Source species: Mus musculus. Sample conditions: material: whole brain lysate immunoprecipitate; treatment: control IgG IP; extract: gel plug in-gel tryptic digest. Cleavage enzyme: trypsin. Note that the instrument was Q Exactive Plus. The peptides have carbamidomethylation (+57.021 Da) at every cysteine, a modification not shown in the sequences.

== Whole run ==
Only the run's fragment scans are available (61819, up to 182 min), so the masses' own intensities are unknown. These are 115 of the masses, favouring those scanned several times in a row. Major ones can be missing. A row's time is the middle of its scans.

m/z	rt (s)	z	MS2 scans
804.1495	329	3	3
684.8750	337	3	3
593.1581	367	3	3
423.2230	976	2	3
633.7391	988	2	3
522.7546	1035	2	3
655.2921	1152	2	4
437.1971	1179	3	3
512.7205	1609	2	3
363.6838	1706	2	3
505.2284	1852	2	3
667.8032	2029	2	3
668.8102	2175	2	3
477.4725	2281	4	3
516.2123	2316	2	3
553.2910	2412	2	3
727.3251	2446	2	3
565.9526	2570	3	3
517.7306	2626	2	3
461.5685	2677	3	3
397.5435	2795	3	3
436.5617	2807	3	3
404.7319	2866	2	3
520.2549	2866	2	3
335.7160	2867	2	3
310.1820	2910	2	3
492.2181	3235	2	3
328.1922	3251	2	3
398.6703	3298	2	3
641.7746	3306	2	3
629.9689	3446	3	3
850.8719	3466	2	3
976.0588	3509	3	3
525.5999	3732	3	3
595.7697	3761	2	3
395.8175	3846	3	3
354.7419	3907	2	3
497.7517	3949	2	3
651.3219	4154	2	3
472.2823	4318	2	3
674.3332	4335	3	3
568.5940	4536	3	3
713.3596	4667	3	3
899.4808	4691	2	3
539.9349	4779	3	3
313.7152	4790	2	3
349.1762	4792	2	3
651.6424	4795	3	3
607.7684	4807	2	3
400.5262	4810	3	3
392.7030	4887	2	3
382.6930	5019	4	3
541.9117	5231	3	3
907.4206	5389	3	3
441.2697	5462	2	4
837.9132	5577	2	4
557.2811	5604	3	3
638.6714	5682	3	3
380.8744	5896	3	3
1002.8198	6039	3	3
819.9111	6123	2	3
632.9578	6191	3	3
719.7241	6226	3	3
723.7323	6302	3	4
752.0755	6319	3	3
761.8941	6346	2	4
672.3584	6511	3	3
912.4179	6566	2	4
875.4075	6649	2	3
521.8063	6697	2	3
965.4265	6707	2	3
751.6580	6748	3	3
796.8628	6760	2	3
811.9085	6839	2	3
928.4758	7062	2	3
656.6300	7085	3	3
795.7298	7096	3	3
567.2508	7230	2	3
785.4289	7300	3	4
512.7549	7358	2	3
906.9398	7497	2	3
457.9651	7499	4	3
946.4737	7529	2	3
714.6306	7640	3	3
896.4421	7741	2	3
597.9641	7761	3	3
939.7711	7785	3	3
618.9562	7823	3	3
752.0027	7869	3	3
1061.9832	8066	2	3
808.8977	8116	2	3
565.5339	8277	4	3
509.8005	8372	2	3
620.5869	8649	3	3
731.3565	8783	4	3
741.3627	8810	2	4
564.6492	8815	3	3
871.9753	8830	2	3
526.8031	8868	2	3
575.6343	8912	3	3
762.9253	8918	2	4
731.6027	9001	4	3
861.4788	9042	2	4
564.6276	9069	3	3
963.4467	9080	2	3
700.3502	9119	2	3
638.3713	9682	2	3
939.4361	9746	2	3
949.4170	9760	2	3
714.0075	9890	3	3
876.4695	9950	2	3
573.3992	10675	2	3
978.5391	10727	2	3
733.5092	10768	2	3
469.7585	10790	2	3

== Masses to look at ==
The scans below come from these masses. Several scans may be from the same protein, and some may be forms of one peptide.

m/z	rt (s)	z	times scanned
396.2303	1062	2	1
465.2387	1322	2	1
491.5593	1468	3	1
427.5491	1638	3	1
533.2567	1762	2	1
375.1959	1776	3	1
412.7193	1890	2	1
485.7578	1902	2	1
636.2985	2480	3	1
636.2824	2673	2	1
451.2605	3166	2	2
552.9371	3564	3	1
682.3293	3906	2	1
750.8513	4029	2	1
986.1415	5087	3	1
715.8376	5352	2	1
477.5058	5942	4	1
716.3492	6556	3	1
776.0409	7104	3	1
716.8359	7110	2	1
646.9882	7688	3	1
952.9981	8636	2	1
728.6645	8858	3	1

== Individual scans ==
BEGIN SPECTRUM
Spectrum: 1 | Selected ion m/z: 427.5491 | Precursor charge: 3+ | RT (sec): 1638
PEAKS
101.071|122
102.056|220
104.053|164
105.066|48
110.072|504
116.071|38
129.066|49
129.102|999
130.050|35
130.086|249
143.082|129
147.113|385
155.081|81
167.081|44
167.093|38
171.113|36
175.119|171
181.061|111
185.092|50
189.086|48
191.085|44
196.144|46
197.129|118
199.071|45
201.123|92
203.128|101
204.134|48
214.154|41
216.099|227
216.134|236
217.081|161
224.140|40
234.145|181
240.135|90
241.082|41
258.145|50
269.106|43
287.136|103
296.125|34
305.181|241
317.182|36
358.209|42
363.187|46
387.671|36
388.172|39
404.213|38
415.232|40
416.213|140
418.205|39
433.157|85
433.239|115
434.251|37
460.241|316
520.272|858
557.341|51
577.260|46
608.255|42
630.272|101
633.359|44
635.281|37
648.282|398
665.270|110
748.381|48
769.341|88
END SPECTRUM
Sequence: SKTSEDISQASK (near certain, 99%)
Fragment ions:
- 101.071: immonium Q
- 102.056: immonium E
- 129.102: y1-H2O
- 130.086: y1-NH3
- 147.113: y1
- 216.134: b2
- 234.145: y2
- 287.136: internal-SQA
- 305.181: y3
- 317.182: b3
- 404.213: b4
- 415.232: y4-H2O
- 416.213: y4-NH3
- 433.157: internal-TSED
- 433.239: y4
- 520.272: y5
- 630.272: b6-H2O
- 633.359: y6
- 648.282: b6
- 748.381: y7

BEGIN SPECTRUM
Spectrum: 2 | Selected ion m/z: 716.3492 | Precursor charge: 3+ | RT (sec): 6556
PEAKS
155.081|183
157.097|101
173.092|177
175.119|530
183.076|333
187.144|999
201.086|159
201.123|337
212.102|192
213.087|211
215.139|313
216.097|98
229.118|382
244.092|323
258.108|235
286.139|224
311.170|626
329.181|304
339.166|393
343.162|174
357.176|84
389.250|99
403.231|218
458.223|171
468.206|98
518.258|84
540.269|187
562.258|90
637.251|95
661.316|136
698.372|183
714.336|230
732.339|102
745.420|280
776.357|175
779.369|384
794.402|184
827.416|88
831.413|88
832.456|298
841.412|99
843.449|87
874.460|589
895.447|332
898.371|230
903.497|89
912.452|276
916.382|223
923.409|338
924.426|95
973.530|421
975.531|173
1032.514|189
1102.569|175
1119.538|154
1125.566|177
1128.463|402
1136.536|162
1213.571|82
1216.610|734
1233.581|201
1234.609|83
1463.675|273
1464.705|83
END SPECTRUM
Sequence: EAGVEVVTENSHTLYDLDR (near certain, 99%)
Fragment ions:
- 173.092: a2
- 175.119: y1
- 183.076: b2-H2O
- 201.086: b2
- 258.108: b3
- 286.139: internal-GVE
- 329.181: a4
- 339.166: b4-H2O
- 357.176: b4
- 403.231: y3
- 468.206: b5-H2O
- 518.258: y4
- 732.339: y12++
- 794.402: y6
- 831.413: y14++
- 895.447: y7
- 1032.514: y8
- 1119.538: y9
- 1233.581: y10
- 1463.675: y12

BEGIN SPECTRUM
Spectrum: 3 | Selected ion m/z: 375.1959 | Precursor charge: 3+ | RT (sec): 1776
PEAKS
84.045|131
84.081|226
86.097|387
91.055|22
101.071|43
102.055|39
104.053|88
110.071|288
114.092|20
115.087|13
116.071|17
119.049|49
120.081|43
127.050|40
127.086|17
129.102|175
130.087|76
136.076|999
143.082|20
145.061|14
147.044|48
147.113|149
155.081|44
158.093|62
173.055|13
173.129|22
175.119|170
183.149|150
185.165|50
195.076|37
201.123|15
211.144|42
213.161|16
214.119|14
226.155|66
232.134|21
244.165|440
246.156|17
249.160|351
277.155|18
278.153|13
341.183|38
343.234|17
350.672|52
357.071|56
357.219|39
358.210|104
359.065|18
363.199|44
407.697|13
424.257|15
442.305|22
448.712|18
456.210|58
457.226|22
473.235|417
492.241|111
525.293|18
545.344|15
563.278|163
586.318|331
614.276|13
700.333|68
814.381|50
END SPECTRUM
Sequence: PIVNHAETSR (very likely, 90%)
Fragment ions:
- 84.045: immonium E-H2O
- 86.097: immonium L/I
- 102.055: immonium E
- 110.071: immonium H
- 158.093: y1-NH3
- 175.119: y1
- 183.149: a2
- 211.144: b2
- 350.672: y6++
- 363.199: y3
- 407.697: y7++
- 424.257: b4
- 448.712: y8-NH3++
- 457.226: y8++
- 492.241: y4
- 563.278: y5
- 700.333: y6
- 814.381: y7

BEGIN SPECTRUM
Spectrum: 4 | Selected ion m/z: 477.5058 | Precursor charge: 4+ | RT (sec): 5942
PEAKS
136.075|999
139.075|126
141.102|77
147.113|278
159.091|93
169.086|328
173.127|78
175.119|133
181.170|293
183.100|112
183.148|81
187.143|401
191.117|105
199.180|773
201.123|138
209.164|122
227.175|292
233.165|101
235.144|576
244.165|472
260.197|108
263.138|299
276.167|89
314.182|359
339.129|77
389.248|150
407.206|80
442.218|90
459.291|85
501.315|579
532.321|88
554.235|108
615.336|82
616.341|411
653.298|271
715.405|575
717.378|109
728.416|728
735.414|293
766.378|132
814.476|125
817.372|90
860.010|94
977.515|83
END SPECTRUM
Sequence: KANPGSDFIYVVDTRPK (near certain, 99%)
Fragment ions:
- 136.075: immonium Y
- 147.113: y1
- 244.165: y2
- 314.182: b3
- 501.315: y4
- 616.341: y5
- 715.405: y6
- 814.476: y7

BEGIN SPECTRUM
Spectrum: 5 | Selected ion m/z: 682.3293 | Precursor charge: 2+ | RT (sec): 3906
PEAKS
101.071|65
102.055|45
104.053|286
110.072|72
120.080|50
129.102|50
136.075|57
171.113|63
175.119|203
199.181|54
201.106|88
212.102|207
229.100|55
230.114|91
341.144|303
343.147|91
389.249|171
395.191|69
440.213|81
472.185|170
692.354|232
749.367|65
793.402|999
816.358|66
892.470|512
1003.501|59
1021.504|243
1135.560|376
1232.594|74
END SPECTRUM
Sequence: MPNEVTSTDTIR (near certain, 99%)
Fragment ions:
- 102.055: immonium E
- 104.053: immonium M
- 175.119: y1
- 201.106: a2
- 212.102: internal-PN
- 229.100: b2
- 341.144: internal-PNE
- 389.249: y3
- 440.213: internal-PNEV
- 472.185: b4
- 692.354: y6
- 793.402: y7
- 892.470: y8
- 1003.501: y9-H2O
- 1021.504: y9
- 1135.560: y10

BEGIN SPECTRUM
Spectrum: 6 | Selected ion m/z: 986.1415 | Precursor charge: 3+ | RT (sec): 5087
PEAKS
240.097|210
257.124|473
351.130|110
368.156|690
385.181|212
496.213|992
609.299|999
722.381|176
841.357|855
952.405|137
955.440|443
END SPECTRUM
Sequence: (pyro)-QQQQLLIQQQQQQQQQQPQQNHMS (very likely, 90%)
Fragment ions:
- 240.097: b2
- 257.124: internal-QQ
- 351.130: b3-NH3
- 368.156: b3
- 385.181: internal-QQQ
- 496.213: b4
- 609.299: b5
- 722.381: b6
- 841.357: y7

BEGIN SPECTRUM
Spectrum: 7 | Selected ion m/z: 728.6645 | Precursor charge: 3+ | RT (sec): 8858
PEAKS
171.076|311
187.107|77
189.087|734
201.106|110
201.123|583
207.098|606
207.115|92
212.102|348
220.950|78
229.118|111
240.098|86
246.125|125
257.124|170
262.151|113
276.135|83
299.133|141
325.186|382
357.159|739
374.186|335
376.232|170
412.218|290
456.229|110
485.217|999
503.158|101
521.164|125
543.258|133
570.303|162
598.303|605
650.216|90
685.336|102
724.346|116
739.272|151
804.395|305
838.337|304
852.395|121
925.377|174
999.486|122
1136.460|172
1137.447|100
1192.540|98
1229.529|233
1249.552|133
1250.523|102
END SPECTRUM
Sequence: STGCDFAVSPNLMPMQQIST (very likely, 90%)
Fragment ions:
- 171.076: b2-H2O
- 189.087: b2
- 207.098: y2
- 299.133: internal-SPN
- 325.186: internal-PNL
- 357.159: internal-PMQ
- 412.218: internal-SPNL
- 456.229: internal-PNLM
- 485.217: internal-PMQQ
- 503.158: b5-H2O
- 521.164: b5
- 598.303: internal-PMQQI
- 650.216: b6-H2O
- 685.336: internal-PMQQIS
- 739.272: b7
- 804.395: y7
- 838.337: b8
- 925.377: b9
- 1136.460: b11
- 1249.552: b12

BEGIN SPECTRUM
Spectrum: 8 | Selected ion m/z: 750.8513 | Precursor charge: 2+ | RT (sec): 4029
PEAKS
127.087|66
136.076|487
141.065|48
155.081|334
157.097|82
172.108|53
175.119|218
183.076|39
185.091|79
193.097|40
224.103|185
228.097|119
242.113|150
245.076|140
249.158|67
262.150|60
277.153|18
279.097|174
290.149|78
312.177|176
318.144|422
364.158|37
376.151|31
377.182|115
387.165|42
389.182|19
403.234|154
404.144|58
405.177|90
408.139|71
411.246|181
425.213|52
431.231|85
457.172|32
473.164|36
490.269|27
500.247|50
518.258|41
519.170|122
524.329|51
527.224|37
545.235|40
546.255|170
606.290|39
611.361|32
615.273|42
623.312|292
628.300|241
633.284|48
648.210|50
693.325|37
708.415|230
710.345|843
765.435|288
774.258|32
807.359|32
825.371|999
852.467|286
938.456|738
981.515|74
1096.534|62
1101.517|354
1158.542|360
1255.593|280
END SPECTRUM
Sequence: ASSPGYIDSPTYSR (near certain, 99%)
Fragment ions:
- 127.087: internal-PG-CO
- 136.076: immonium Y
- 141.065: b2-H2O
- 155.081: internal-PG
- 157.097: internal-SP-CO
- 175.119: y1
- 185.091: internal-SP
- 224.103: internal-SPG-H2O
- 228.097: b3-H2O
- 242.113: internal-SPG
- 249.158: internal-YI-CO
- 262.150: y2
- 277.153: internal-YI
- 318.144: internal-PGY
- 405.177: internal-SPGY
- 425.213: y3
- 431.231: internal-PGYI
- 545.235: b6-H2O
- 546.255: internal-PGYID
- 606.290: y5-NH3
- 623.312: y5
- 628.300: y11++
- 633.284: internal-PGYIDS
- 693.325: y6-NH3
- 710.345: y6
- 807.359: y7-H2O
- 825.371: y7
- 938.456: y8
- 1101.517: y9
- 1158.542: y10
- 1255.593: y11

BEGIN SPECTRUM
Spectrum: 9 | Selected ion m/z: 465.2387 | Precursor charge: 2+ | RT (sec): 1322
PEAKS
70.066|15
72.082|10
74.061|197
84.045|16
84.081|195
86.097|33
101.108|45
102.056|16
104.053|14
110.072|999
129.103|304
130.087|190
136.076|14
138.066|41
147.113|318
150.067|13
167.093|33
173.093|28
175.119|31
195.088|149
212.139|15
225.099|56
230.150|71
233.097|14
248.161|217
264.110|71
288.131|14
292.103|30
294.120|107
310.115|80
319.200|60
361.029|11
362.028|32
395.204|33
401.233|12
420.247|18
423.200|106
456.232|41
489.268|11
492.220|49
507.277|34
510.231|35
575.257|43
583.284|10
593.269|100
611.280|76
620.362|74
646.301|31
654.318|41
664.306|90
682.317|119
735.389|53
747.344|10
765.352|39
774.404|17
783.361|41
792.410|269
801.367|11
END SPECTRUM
Sequence: HGDLSTATK (near certain, 99%)
Fragment ions:
- 74.061: immonium T
- 84.081: immonium K-NH3
- 86.097: immonium L/I
- 101.108: immonium K
- 110.072: immonium H
- 129.103: y1-H2O
- 130.087: y1-NH3
- 147.113: y1
- 167.093: a2
- 173.093: internal-TA
- 195.088: b2
- 230.150: y2-H2O
- 248.161: y2
- 292.103: b3-H2O
- 310.115: b3
- 319.200: y3
- 395.204: a4
- 420.247: y4
- 423.200: b4
- 456.232: precursor-H2O++
- 489.268: y5-H2O
- 492.220: b5-H2O
- 507.277: y5
- 510.231: b5
- 583.284: a6
- 593.269: b6-H2O
- 611.280: b6
- 620.362: y6
- 654.318: a7
- 664.306: b7-H2O
- 682.317: b7
- 735.389: y7
- 765.352: b8-H2O
- 774.404: y8-H2O
- 783.361: b8
- 792.410: y8

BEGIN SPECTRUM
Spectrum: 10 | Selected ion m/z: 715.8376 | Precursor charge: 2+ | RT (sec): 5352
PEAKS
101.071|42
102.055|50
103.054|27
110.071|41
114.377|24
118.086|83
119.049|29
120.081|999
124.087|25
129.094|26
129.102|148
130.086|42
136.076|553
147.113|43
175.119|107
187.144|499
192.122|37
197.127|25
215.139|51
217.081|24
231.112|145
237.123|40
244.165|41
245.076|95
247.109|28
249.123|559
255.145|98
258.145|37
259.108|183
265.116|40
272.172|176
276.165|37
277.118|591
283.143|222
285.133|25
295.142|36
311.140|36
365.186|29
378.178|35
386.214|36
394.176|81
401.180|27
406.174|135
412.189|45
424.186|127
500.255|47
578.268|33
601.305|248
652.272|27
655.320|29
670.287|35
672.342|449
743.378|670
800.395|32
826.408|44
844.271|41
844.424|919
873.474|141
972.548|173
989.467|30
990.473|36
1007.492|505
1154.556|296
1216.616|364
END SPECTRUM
Sequence: EFFYTAATNNPR (near certain, 99%)
Fragment ions:
- 102.055: a1
- 120.081: immonium F
- 136.076: immonium Y
- 175.119: y1
- 237.123: internal-YT-CO
- 247.109: internal-YT-H2O
- 249.123: a2
- 255.145: y2-NH3
- 259.108: b2-H2O
- 265.116: internal-YT
- 272.172: y2
- 277.118: b2
- 283.143: internal-FY-CO
- 295.142: internal-FF
- 311.140: internal-FY
- 386.214: y3
- 394.176: internal-FYT-H2O
- 401.180: internal-ATNN
- 406.174: b3-H2O
- 412.189: internal-FYT
- 424.186: b3
- 500.255: y4
- 601.305: y5
- 655.320: y6-NH3
- 670.287: b5-H2O
- 672.342: y6
- 743.378: y7
- 826.408: y8-H2O
- 844.424: y8
- 1007.492: y9
- 1154.556: y10

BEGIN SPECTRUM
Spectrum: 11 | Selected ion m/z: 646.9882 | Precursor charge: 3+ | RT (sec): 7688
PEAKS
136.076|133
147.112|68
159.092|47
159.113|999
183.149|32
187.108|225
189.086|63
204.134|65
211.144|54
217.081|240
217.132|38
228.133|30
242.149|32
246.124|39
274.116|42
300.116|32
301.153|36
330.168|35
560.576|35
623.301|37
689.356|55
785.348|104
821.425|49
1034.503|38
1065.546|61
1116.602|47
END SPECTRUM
Sequence: no confident match

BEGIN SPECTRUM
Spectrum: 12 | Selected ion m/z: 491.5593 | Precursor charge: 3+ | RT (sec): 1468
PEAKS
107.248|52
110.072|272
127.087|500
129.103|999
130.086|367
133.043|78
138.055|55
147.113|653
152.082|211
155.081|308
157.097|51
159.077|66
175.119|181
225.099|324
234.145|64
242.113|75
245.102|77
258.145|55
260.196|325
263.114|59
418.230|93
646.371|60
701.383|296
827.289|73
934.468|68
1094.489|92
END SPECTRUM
Sequence: GPSHCAGCKEEIK (near certain, 99%)
Fragment ions:
- 110.072: immonium H
- 127.087: a2
- 129.103: y1-H2O
- 130.086: y1-NH3
- 133.043: immonium C(cam)
- 147.113: y1
- 155.081: b2
- 225.099: internal-SH
- 242.113: b3
- 258.145: internal-KE
- 260.196: y2
- 646.371: y5
- 827.289: b8
- 934.468: y8
- 1094.489: y9

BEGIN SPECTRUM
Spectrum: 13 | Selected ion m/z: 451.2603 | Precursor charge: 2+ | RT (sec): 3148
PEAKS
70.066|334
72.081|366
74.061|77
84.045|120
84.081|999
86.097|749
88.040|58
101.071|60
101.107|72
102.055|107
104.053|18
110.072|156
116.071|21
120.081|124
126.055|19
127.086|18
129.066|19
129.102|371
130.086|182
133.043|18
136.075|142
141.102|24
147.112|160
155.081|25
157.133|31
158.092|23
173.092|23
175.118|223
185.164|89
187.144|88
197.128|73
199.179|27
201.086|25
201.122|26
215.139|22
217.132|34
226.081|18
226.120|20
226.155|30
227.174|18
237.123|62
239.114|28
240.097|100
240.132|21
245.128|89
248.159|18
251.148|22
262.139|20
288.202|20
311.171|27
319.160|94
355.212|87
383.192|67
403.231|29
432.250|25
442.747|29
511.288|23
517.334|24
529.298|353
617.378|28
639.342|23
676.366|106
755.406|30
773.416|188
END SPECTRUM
Sequence: KPFPIGDK (near certain, 99%)
Fragment ions:
- 70.066: immonium P
- 84.081: immonium K-NH3
- 86.097: immonium L/I
- 88.040: immonium D
- 101.107: a1
- 120.081: immonium F
- 129.102: y1-H2O
- 130.086: y1-NH3
- 147.112: y1
- 226.155: b2
- 262.139: y2
- 319.160: y3
- 355.212: b3-H2O
- 383.192: internal-PIGD
- 442.747: precursor-NH3++
- 511.288: y5-H2O
- 529.298: y5
- 676.366: y6
- 755.406: b7
- 773.416: y7

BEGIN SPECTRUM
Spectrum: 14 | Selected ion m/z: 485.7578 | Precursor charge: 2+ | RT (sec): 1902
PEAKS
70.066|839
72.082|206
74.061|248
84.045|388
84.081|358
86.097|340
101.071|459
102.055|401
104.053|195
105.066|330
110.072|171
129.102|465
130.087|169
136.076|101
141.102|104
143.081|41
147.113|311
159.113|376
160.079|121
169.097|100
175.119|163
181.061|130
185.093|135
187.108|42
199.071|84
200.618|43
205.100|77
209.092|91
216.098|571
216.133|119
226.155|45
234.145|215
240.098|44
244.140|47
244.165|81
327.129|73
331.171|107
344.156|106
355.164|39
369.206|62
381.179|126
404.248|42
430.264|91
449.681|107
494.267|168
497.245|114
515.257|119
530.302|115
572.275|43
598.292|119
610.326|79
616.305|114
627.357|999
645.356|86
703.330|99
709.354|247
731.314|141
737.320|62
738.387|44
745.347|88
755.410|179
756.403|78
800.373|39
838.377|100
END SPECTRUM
Sequence: SQQPGGQLR (near certain, 98%)
Fragment ions:
- 70.066: immonium P
- 84.045: immonium Q-NH3
- 86.097: immonium L/I
- 101.071: immonium Q
- 175.119: y1
- 199.071: b2-NH3
- 216.098: b2
- 327.129: b3-NH3
- 344.156: b3
- 530.302: y5
- 610.326: y6-NH3
- 627.357: y6
- 738.387: y7-NH3
- 755.410: y7

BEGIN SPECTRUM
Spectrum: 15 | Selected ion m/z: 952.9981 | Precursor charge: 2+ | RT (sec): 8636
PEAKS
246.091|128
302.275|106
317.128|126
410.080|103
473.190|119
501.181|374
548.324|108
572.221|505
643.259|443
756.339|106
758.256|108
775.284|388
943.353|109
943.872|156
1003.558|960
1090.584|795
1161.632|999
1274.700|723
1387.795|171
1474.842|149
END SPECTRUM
Sequence: MNANSLLASPTGLSPYLR (near certain, 99%)
Fragment ions:
- 246.091: b2
- 317.128: b3
- 501.181: b5-NH3
- 548.324: y4
- 1003.558: y9
- 1090.584: y10
- 1161.632: y11
- 1274.700: y12
- 1387.795: y13
- 1474.842: y14

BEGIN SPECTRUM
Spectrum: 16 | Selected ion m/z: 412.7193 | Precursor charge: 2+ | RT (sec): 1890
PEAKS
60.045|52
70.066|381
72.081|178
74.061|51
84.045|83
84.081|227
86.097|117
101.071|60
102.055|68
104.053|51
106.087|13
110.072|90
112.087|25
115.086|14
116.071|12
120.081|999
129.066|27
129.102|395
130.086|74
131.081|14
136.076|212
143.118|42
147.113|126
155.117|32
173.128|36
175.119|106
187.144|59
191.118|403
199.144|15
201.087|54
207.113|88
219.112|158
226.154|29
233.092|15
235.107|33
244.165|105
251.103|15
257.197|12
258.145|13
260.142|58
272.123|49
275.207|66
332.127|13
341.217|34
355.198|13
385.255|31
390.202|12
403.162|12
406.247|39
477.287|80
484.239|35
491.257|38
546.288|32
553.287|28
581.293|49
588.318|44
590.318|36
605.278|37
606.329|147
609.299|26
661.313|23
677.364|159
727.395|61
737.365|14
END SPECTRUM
Sequence: FAEAMKK (near certain, 99%)
Fragment ions:
- 84.045: immonium E-H2O
- 84.081: immonium K-NH3
- 102.055: immonium E
- 104.053: immonium M
- 120.081: immonium F
- 129.102: y1-H2O
- 130.086: y1-NH3
- 147.113: y1
- 191.118: a2
- 201.087: internal-AE
- 219.112: b2
- 257.197: y2-H2O
- 260.142: internal-MK
- 272.123: internal-AEA
- 275.207: y2
- 332.127: internal-EAM
- 403.162: internal-AEAM
- 406.247: y3
- 477.287: y4
- 588.318: y5-H2O
- 606.329: y5
- 677.364: y6

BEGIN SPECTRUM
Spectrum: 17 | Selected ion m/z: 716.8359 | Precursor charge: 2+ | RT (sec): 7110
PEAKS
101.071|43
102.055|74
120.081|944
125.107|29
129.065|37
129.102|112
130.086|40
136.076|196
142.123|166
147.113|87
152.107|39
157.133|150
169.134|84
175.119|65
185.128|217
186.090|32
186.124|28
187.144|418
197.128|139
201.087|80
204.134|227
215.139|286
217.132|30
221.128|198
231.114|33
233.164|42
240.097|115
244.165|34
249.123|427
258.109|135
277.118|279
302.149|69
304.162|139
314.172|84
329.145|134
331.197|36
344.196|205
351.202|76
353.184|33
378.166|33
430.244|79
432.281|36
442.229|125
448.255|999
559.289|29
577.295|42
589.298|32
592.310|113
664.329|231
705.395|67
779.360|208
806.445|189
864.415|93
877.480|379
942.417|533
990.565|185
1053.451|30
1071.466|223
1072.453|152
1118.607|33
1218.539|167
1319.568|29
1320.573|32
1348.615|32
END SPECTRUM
Sequence: LTFEYDSEPFGK (near certain, 99%)
Fragment ions:
- 102.055: immonium E
- 120.081: immonium F
- 129.102: y1-H2O
- 130.086: y1-NH3
- 136.076: immonium Y
- 147.113: y1
- 186.124: y2-H2O
- 187.144: a2
- 197.128: b2-H2O
- 204.134: y2
- 215.139: b2
- 221.128: internal-TF-CO
- 231.114: internal-TF-H2O
- 249.123: internal-TF
- 277.118: internal-FE
- 302.149: internal-PFG
- 344.196: b3-H2O
- 351.202: y3
- 378.166: internal-TFE
- 430.244: y4-H2O
- 448.255: y4
- 559.289: y5-H2O
- 577.295: y5
- 664.329: y6
- 779.360: y7
- 942.417: y8
- 1053.451: y9-H2O
- 1071.466: y9
- 1218.539: y10
- 1319.568: y11
- 1320.573: y11 isotope

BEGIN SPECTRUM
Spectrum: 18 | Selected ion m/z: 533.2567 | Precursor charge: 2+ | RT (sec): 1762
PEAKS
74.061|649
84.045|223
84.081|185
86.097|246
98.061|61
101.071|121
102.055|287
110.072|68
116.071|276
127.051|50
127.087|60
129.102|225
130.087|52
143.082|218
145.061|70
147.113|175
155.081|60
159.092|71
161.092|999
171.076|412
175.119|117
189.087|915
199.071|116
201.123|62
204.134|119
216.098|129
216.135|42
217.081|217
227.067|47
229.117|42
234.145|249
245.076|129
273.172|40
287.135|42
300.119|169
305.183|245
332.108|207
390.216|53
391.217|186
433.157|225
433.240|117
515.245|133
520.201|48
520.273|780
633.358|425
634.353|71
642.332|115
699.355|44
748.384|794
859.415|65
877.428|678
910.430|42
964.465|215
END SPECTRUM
Relative to scan 1, this peptide measures about 215.13 Da lighter. The peaks in common include scan 1's y1, y2, y3, y4, y5, y6 and y7. Shifted by that mass: that scan's b4 to 189.087 (b2 here), b6 to 433.157 (b4 here).
Sequence: TSEDISQASK (near certain, 99%)
Fragment ions:
- 74.061: a1
- 84.045: immonium E-H2O
- 84.081: immonium K-NH3
- 86.097: immonium L/I
- 101.071: immonium Q
- 102.055: immonium E
- 129.102: y1-H2O
- 130.087: y1-NH3
- 147.113: y1
- 161.092: a2
- 171.076: b2-H2O
- 189.087: b2
- 199.071: internal-SE-H2O
- 201.123: internal-IS
- 216.098: internal-SQ
- 216.135: y2-H2O
- 217.081: internal-SE
- 227.067: internal-ED-H2O
- 229.117: internal-DI
- 234.145: y2
- 245.076: internal-ED
- 287.135: internal-SQA
- 300.119: b3-H2O
- 305.183: y3
- 332.108: internal-SED
- 433.157: b4
- 433.240: y4
- 520.273: y5
- 633.358: y6
- 748.384: y7
- 859.415: y8-H2O
- 877.428: y8
- 964.465: y9

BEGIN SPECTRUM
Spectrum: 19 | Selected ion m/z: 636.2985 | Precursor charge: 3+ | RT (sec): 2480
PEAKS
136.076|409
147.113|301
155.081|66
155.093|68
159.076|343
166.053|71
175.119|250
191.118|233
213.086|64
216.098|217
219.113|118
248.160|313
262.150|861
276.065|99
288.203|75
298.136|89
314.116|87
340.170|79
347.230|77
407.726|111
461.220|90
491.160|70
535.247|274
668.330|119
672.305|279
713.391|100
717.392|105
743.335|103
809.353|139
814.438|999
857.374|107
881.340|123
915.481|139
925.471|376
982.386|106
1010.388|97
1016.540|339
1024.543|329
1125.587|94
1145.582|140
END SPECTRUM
Sequence: SASQDCIETTPGAQEGKK (very likely, 90%)
Fragment ions:
- 147.113: y1
- 159.076: b2
- 407.726: y8++
- 717.392: y7
- 814.438: y8
- 915.481: y9
- 1016.540: y10
- 1145.582: y11

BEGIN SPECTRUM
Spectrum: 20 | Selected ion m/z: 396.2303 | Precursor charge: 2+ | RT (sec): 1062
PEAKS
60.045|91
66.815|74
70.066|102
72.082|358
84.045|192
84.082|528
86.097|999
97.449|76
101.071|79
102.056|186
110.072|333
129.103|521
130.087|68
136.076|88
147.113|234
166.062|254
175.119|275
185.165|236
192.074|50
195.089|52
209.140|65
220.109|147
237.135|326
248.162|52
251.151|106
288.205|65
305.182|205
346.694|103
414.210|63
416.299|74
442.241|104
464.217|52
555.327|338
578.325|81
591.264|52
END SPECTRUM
Sequence: VHLHGTK (near certain, 99%)
Fragment ions:
- 72.082: immonium V
- 84.082: immonium K-NH3
- 86.097: immonium L/I
- 110.072: immonium H
- 129.103: y1-H2O
- 130.087: y1-NH3
- 147.113: y1
- 195.089: internal-HG
- 209.140: a2
- 237.135: b2
- 248.162: y2
- 251.151: internal-HL
- 305.182: y3
- 346.694: y6++
- 442.241: y4
- 555.327: y5

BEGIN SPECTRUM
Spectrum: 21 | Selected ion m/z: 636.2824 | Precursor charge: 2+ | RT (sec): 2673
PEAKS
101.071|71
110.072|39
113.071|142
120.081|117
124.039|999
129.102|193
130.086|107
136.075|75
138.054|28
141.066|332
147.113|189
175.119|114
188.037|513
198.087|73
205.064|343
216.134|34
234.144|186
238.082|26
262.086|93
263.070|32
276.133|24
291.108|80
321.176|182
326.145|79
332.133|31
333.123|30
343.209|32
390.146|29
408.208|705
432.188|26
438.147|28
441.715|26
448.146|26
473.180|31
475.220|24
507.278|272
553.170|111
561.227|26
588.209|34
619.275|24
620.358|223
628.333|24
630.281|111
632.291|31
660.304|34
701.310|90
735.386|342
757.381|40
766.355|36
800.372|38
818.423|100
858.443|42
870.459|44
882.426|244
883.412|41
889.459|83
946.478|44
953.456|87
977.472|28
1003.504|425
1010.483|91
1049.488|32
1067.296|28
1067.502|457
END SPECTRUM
Sequence: GM(ox)GGAM(ox)DLVSSSK (near certain, 99%)
Fragment ions:
- 129.102: y1-H2O
- 130.086: y1-NH3
- 141.066: b2-CH4SO
- 147.113: y1
- 198.087: b3-CH4SO
- 205.064: b2
- 216.134: y2-H2O
- 234.144: y2
- 262.086: b3
- 263.070: internal-M(ox)D
- 321.176: y3
- 326.145: b5-CH4SO
- 333.123: internal-M(ox)GGA
- 390.146: b5
- 408.208: y4
- 441.715: y8++
- 473.180: b6-CH4SO
- 475.220: internal-M(ox)DLV
- 507.278: y5
- 588.209: b7-CH4SO
- 620.358: y6
- 735.386: y7
- 818.423: y8-CH4SO
- 882.426: y8
- 889.459: y9-CH4SO
- 946.478: y10-CH4SO
- 953.456: y9
- 1003.504: y11-CH4SO
- 1010.483: y10
- 1049.488: y11-H2O
- 1067.502: y11

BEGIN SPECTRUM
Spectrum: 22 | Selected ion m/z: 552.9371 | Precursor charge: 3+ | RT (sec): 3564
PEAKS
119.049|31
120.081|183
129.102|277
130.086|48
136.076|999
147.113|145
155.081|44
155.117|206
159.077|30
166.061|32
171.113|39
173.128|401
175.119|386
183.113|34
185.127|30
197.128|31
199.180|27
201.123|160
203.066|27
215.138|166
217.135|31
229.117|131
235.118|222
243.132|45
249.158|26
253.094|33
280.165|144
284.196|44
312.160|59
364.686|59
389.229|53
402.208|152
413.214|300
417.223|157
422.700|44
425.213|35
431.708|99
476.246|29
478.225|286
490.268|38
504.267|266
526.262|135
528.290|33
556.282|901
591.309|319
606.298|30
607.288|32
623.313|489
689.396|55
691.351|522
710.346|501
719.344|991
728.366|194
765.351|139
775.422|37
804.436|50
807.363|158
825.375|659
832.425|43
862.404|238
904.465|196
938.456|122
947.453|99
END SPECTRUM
Compared with scan 8, this peptide measures about 156.10 Da heavier. The peaks in common include scan 8's y1, y3, y5, y6, y7 and y8.
Sequence: RASSPGYIDSPTYSR (near certain, 99%)
Fragment ions:
- 136.076: immonium Y
- 155.081: internal-PG
- 159.077: internal-AS
- 175.119: y1
- 201.123: internal-ID-CO
- 203.066: internal-DS
- 229.117: internal-ID
- 312.160: y5++
- 402.208: b4
- 425.213: y3
- 526.262: y4
- 528.290: a6
- 556.282: b6
- 623.313: y5
- 691.351: a7
- 710.346: y6
- 719.344: b7
- 804.436: a8
- 807.363: y7-H2O
- 825.375: y7
- 832.425: b8
- 938.456: y8
- 947.453: b9

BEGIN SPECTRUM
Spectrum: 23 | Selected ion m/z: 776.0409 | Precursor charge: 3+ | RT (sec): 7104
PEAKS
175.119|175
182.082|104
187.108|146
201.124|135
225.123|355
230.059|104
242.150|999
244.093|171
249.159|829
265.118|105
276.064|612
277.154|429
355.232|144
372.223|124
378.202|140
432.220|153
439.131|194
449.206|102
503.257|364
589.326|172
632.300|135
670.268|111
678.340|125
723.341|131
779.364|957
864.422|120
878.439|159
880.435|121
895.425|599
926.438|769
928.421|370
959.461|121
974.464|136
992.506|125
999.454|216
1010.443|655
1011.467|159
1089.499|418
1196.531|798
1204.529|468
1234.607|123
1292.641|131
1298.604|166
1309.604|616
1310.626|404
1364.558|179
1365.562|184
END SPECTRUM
Sequence: unassigned

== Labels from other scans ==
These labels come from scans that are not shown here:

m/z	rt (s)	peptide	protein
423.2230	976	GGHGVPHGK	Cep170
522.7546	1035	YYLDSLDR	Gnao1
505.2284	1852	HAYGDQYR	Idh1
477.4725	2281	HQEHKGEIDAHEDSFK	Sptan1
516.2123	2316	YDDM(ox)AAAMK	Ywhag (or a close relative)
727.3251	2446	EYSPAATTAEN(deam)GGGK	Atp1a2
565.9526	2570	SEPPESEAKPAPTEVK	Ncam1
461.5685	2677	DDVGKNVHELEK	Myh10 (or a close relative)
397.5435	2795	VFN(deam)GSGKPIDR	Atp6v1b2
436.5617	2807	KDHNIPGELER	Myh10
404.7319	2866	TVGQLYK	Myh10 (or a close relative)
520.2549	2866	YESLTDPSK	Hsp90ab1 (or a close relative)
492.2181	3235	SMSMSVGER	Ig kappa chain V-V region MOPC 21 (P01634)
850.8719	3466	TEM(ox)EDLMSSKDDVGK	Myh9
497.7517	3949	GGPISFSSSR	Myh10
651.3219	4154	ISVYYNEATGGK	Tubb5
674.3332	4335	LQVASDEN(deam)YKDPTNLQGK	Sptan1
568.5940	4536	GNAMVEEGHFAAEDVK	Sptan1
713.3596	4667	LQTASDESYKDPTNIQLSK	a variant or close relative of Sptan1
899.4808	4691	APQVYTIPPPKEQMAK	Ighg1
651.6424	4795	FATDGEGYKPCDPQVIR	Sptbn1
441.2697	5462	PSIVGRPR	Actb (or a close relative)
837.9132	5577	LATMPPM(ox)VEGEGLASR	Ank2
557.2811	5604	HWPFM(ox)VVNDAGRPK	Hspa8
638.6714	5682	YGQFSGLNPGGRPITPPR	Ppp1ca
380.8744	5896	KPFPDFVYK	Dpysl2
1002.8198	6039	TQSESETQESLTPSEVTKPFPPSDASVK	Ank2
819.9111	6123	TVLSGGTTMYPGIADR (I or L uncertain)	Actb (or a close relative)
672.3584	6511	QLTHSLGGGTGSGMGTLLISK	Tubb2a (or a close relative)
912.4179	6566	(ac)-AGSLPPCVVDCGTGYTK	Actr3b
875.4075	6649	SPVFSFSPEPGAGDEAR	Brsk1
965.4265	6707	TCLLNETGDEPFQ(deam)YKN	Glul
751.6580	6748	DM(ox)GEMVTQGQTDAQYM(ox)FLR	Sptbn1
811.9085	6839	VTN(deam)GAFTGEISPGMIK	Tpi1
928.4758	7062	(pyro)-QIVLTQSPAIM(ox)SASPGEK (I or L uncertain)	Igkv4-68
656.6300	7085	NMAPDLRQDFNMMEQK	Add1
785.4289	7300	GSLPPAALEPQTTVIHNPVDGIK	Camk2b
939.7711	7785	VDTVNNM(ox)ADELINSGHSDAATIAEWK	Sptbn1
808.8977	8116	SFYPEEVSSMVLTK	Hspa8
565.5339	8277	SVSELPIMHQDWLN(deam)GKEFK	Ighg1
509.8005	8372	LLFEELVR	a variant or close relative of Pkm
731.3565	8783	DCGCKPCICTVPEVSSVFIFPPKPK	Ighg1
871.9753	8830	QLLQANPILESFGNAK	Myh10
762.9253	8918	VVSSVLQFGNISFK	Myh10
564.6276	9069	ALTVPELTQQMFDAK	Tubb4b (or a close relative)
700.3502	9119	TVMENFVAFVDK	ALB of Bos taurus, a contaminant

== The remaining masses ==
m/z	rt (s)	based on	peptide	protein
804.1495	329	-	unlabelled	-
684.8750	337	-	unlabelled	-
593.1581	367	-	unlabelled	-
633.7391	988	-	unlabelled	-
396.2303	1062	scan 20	VHLHGTK	Mtmr7
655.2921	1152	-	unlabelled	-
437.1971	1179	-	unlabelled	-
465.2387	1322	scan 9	HGDLSTATK	Ablim3
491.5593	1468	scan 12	GPSHCAGCKEEIK	Ablim3
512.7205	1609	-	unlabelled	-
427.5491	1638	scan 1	SKTSEDISQASK	Ablim3
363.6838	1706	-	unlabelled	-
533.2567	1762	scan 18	TSEDISQASK	Ablim3
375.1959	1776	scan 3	PIVNHAETSR	Cry2
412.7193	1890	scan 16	FAEAMKK	Aldh5a1
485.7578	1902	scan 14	SQQPGGQLR	Wipf3
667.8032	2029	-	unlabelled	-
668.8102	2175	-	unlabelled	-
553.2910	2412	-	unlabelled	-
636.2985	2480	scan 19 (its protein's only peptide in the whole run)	SASQDCIETTPGAQEGKK	Apba2 (rests on one peptide)
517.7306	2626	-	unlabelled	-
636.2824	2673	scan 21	GM(ox)GGAM(ox)DLVSSSK	Oxct1
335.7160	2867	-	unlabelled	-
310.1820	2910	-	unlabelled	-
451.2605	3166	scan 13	KPFPIGDK	Ablim3
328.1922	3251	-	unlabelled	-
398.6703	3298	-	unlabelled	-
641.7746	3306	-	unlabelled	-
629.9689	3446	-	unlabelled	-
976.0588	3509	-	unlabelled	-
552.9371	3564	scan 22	RASSPGYIDSPTYSR	Ablim3
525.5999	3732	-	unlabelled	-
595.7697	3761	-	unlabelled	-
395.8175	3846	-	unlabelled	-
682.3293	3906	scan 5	MPNEVTSTDTIR	Skt
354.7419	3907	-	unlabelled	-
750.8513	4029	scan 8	ASSPGYIDSPTYSR	Ablim3
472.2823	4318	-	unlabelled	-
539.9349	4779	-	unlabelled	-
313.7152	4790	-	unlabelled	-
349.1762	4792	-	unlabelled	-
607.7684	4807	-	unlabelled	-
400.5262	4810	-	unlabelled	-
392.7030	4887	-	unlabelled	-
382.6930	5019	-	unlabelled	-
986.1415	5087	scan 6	(pyro)-QQQQLLIQQQQQQQQQQPQQNHMS	Lin7a
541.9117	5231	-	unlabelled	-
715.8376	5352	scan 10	EFFYTAATNNPR	Cry2 (or a close relative)
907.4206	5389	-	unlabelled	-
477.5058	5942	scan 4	KANPGSDFIYVVDTRPK	Mtmr7
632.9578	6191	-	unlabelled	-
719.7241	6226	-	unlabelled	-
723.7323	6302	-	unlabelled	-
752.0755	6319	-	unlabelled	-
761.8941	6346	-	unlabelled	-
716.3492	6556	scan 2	EAGVEVVTENSHTLYDLDR	Cry2
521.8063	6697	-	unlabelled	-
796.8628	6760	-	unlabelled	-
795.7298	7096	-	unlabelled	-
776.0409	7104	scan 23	unlabelled	-
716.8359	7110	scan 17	LTFEYDSEPFGK	Cry2
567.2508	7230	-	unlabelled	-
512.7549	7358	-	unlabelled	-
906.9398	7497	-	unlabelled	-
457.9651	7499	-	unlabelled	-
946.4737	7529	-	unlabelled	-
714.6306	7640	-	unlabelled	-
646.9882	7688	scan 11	unlabelled	-
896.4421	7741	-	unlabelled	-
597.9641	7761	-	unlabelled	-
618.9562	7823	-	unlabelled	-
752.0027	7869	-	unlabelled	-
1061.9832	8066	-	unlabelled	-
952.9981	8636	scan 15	MNANSLLASPTGLSPYLR	Cry2 (or a close relative)
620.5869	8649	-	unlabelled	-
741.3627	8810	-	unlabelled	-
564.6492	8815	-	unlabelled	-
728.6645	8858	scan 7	STGCDFAVSPNLMPMQQIST	Oxct1
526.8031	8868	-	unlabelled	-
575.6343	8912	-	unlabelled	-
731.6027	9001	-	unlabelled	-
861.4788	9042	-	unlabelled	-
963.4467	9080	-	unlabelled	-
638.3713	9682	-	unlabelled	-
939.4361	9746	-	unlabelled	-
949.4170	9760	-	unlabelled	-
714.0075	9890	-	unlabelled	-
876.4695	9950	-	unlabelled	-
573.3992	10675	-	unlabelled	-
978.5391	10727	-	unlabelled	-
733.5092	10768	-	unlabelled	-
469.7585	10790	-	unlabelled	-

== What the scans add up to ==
- Scans 1, 8, 9, 12, 13, 18 and 22: 7 peptides of Actin-binding LIM protein 3 (Ablim3, Q69ZX8). These scans cover residues 113-120, 147-159, 370-384 and 449-469 of its 682 residues.
- Scans 2, 3, 10, 15 and 17: 5 peptides of Cryptochrome-2 (Cry2, Q9R194). These scans cover residues 114-125, 137-155, 257-274, 312-323 and 487-496 of its 592 residues. 2 of the peptides could also come from a close relative.
- Scans 4 and 20: 2 peptides of Phosphatidylinositol-3-phosphate phosphatase MTMR7 (Mtmr7, Q9Z2C9). These scans cover residues 228-244 and 548-554 of its 660 residues.
- Scans 7 and 21: 2 peptides of Succinyl-CoA:3-ketoacid coenzyme A transferase 1, mitochondrial (Oxct1, Q9D0K2). These scans cover residues 422-434 and 501-520 of its 520 residues.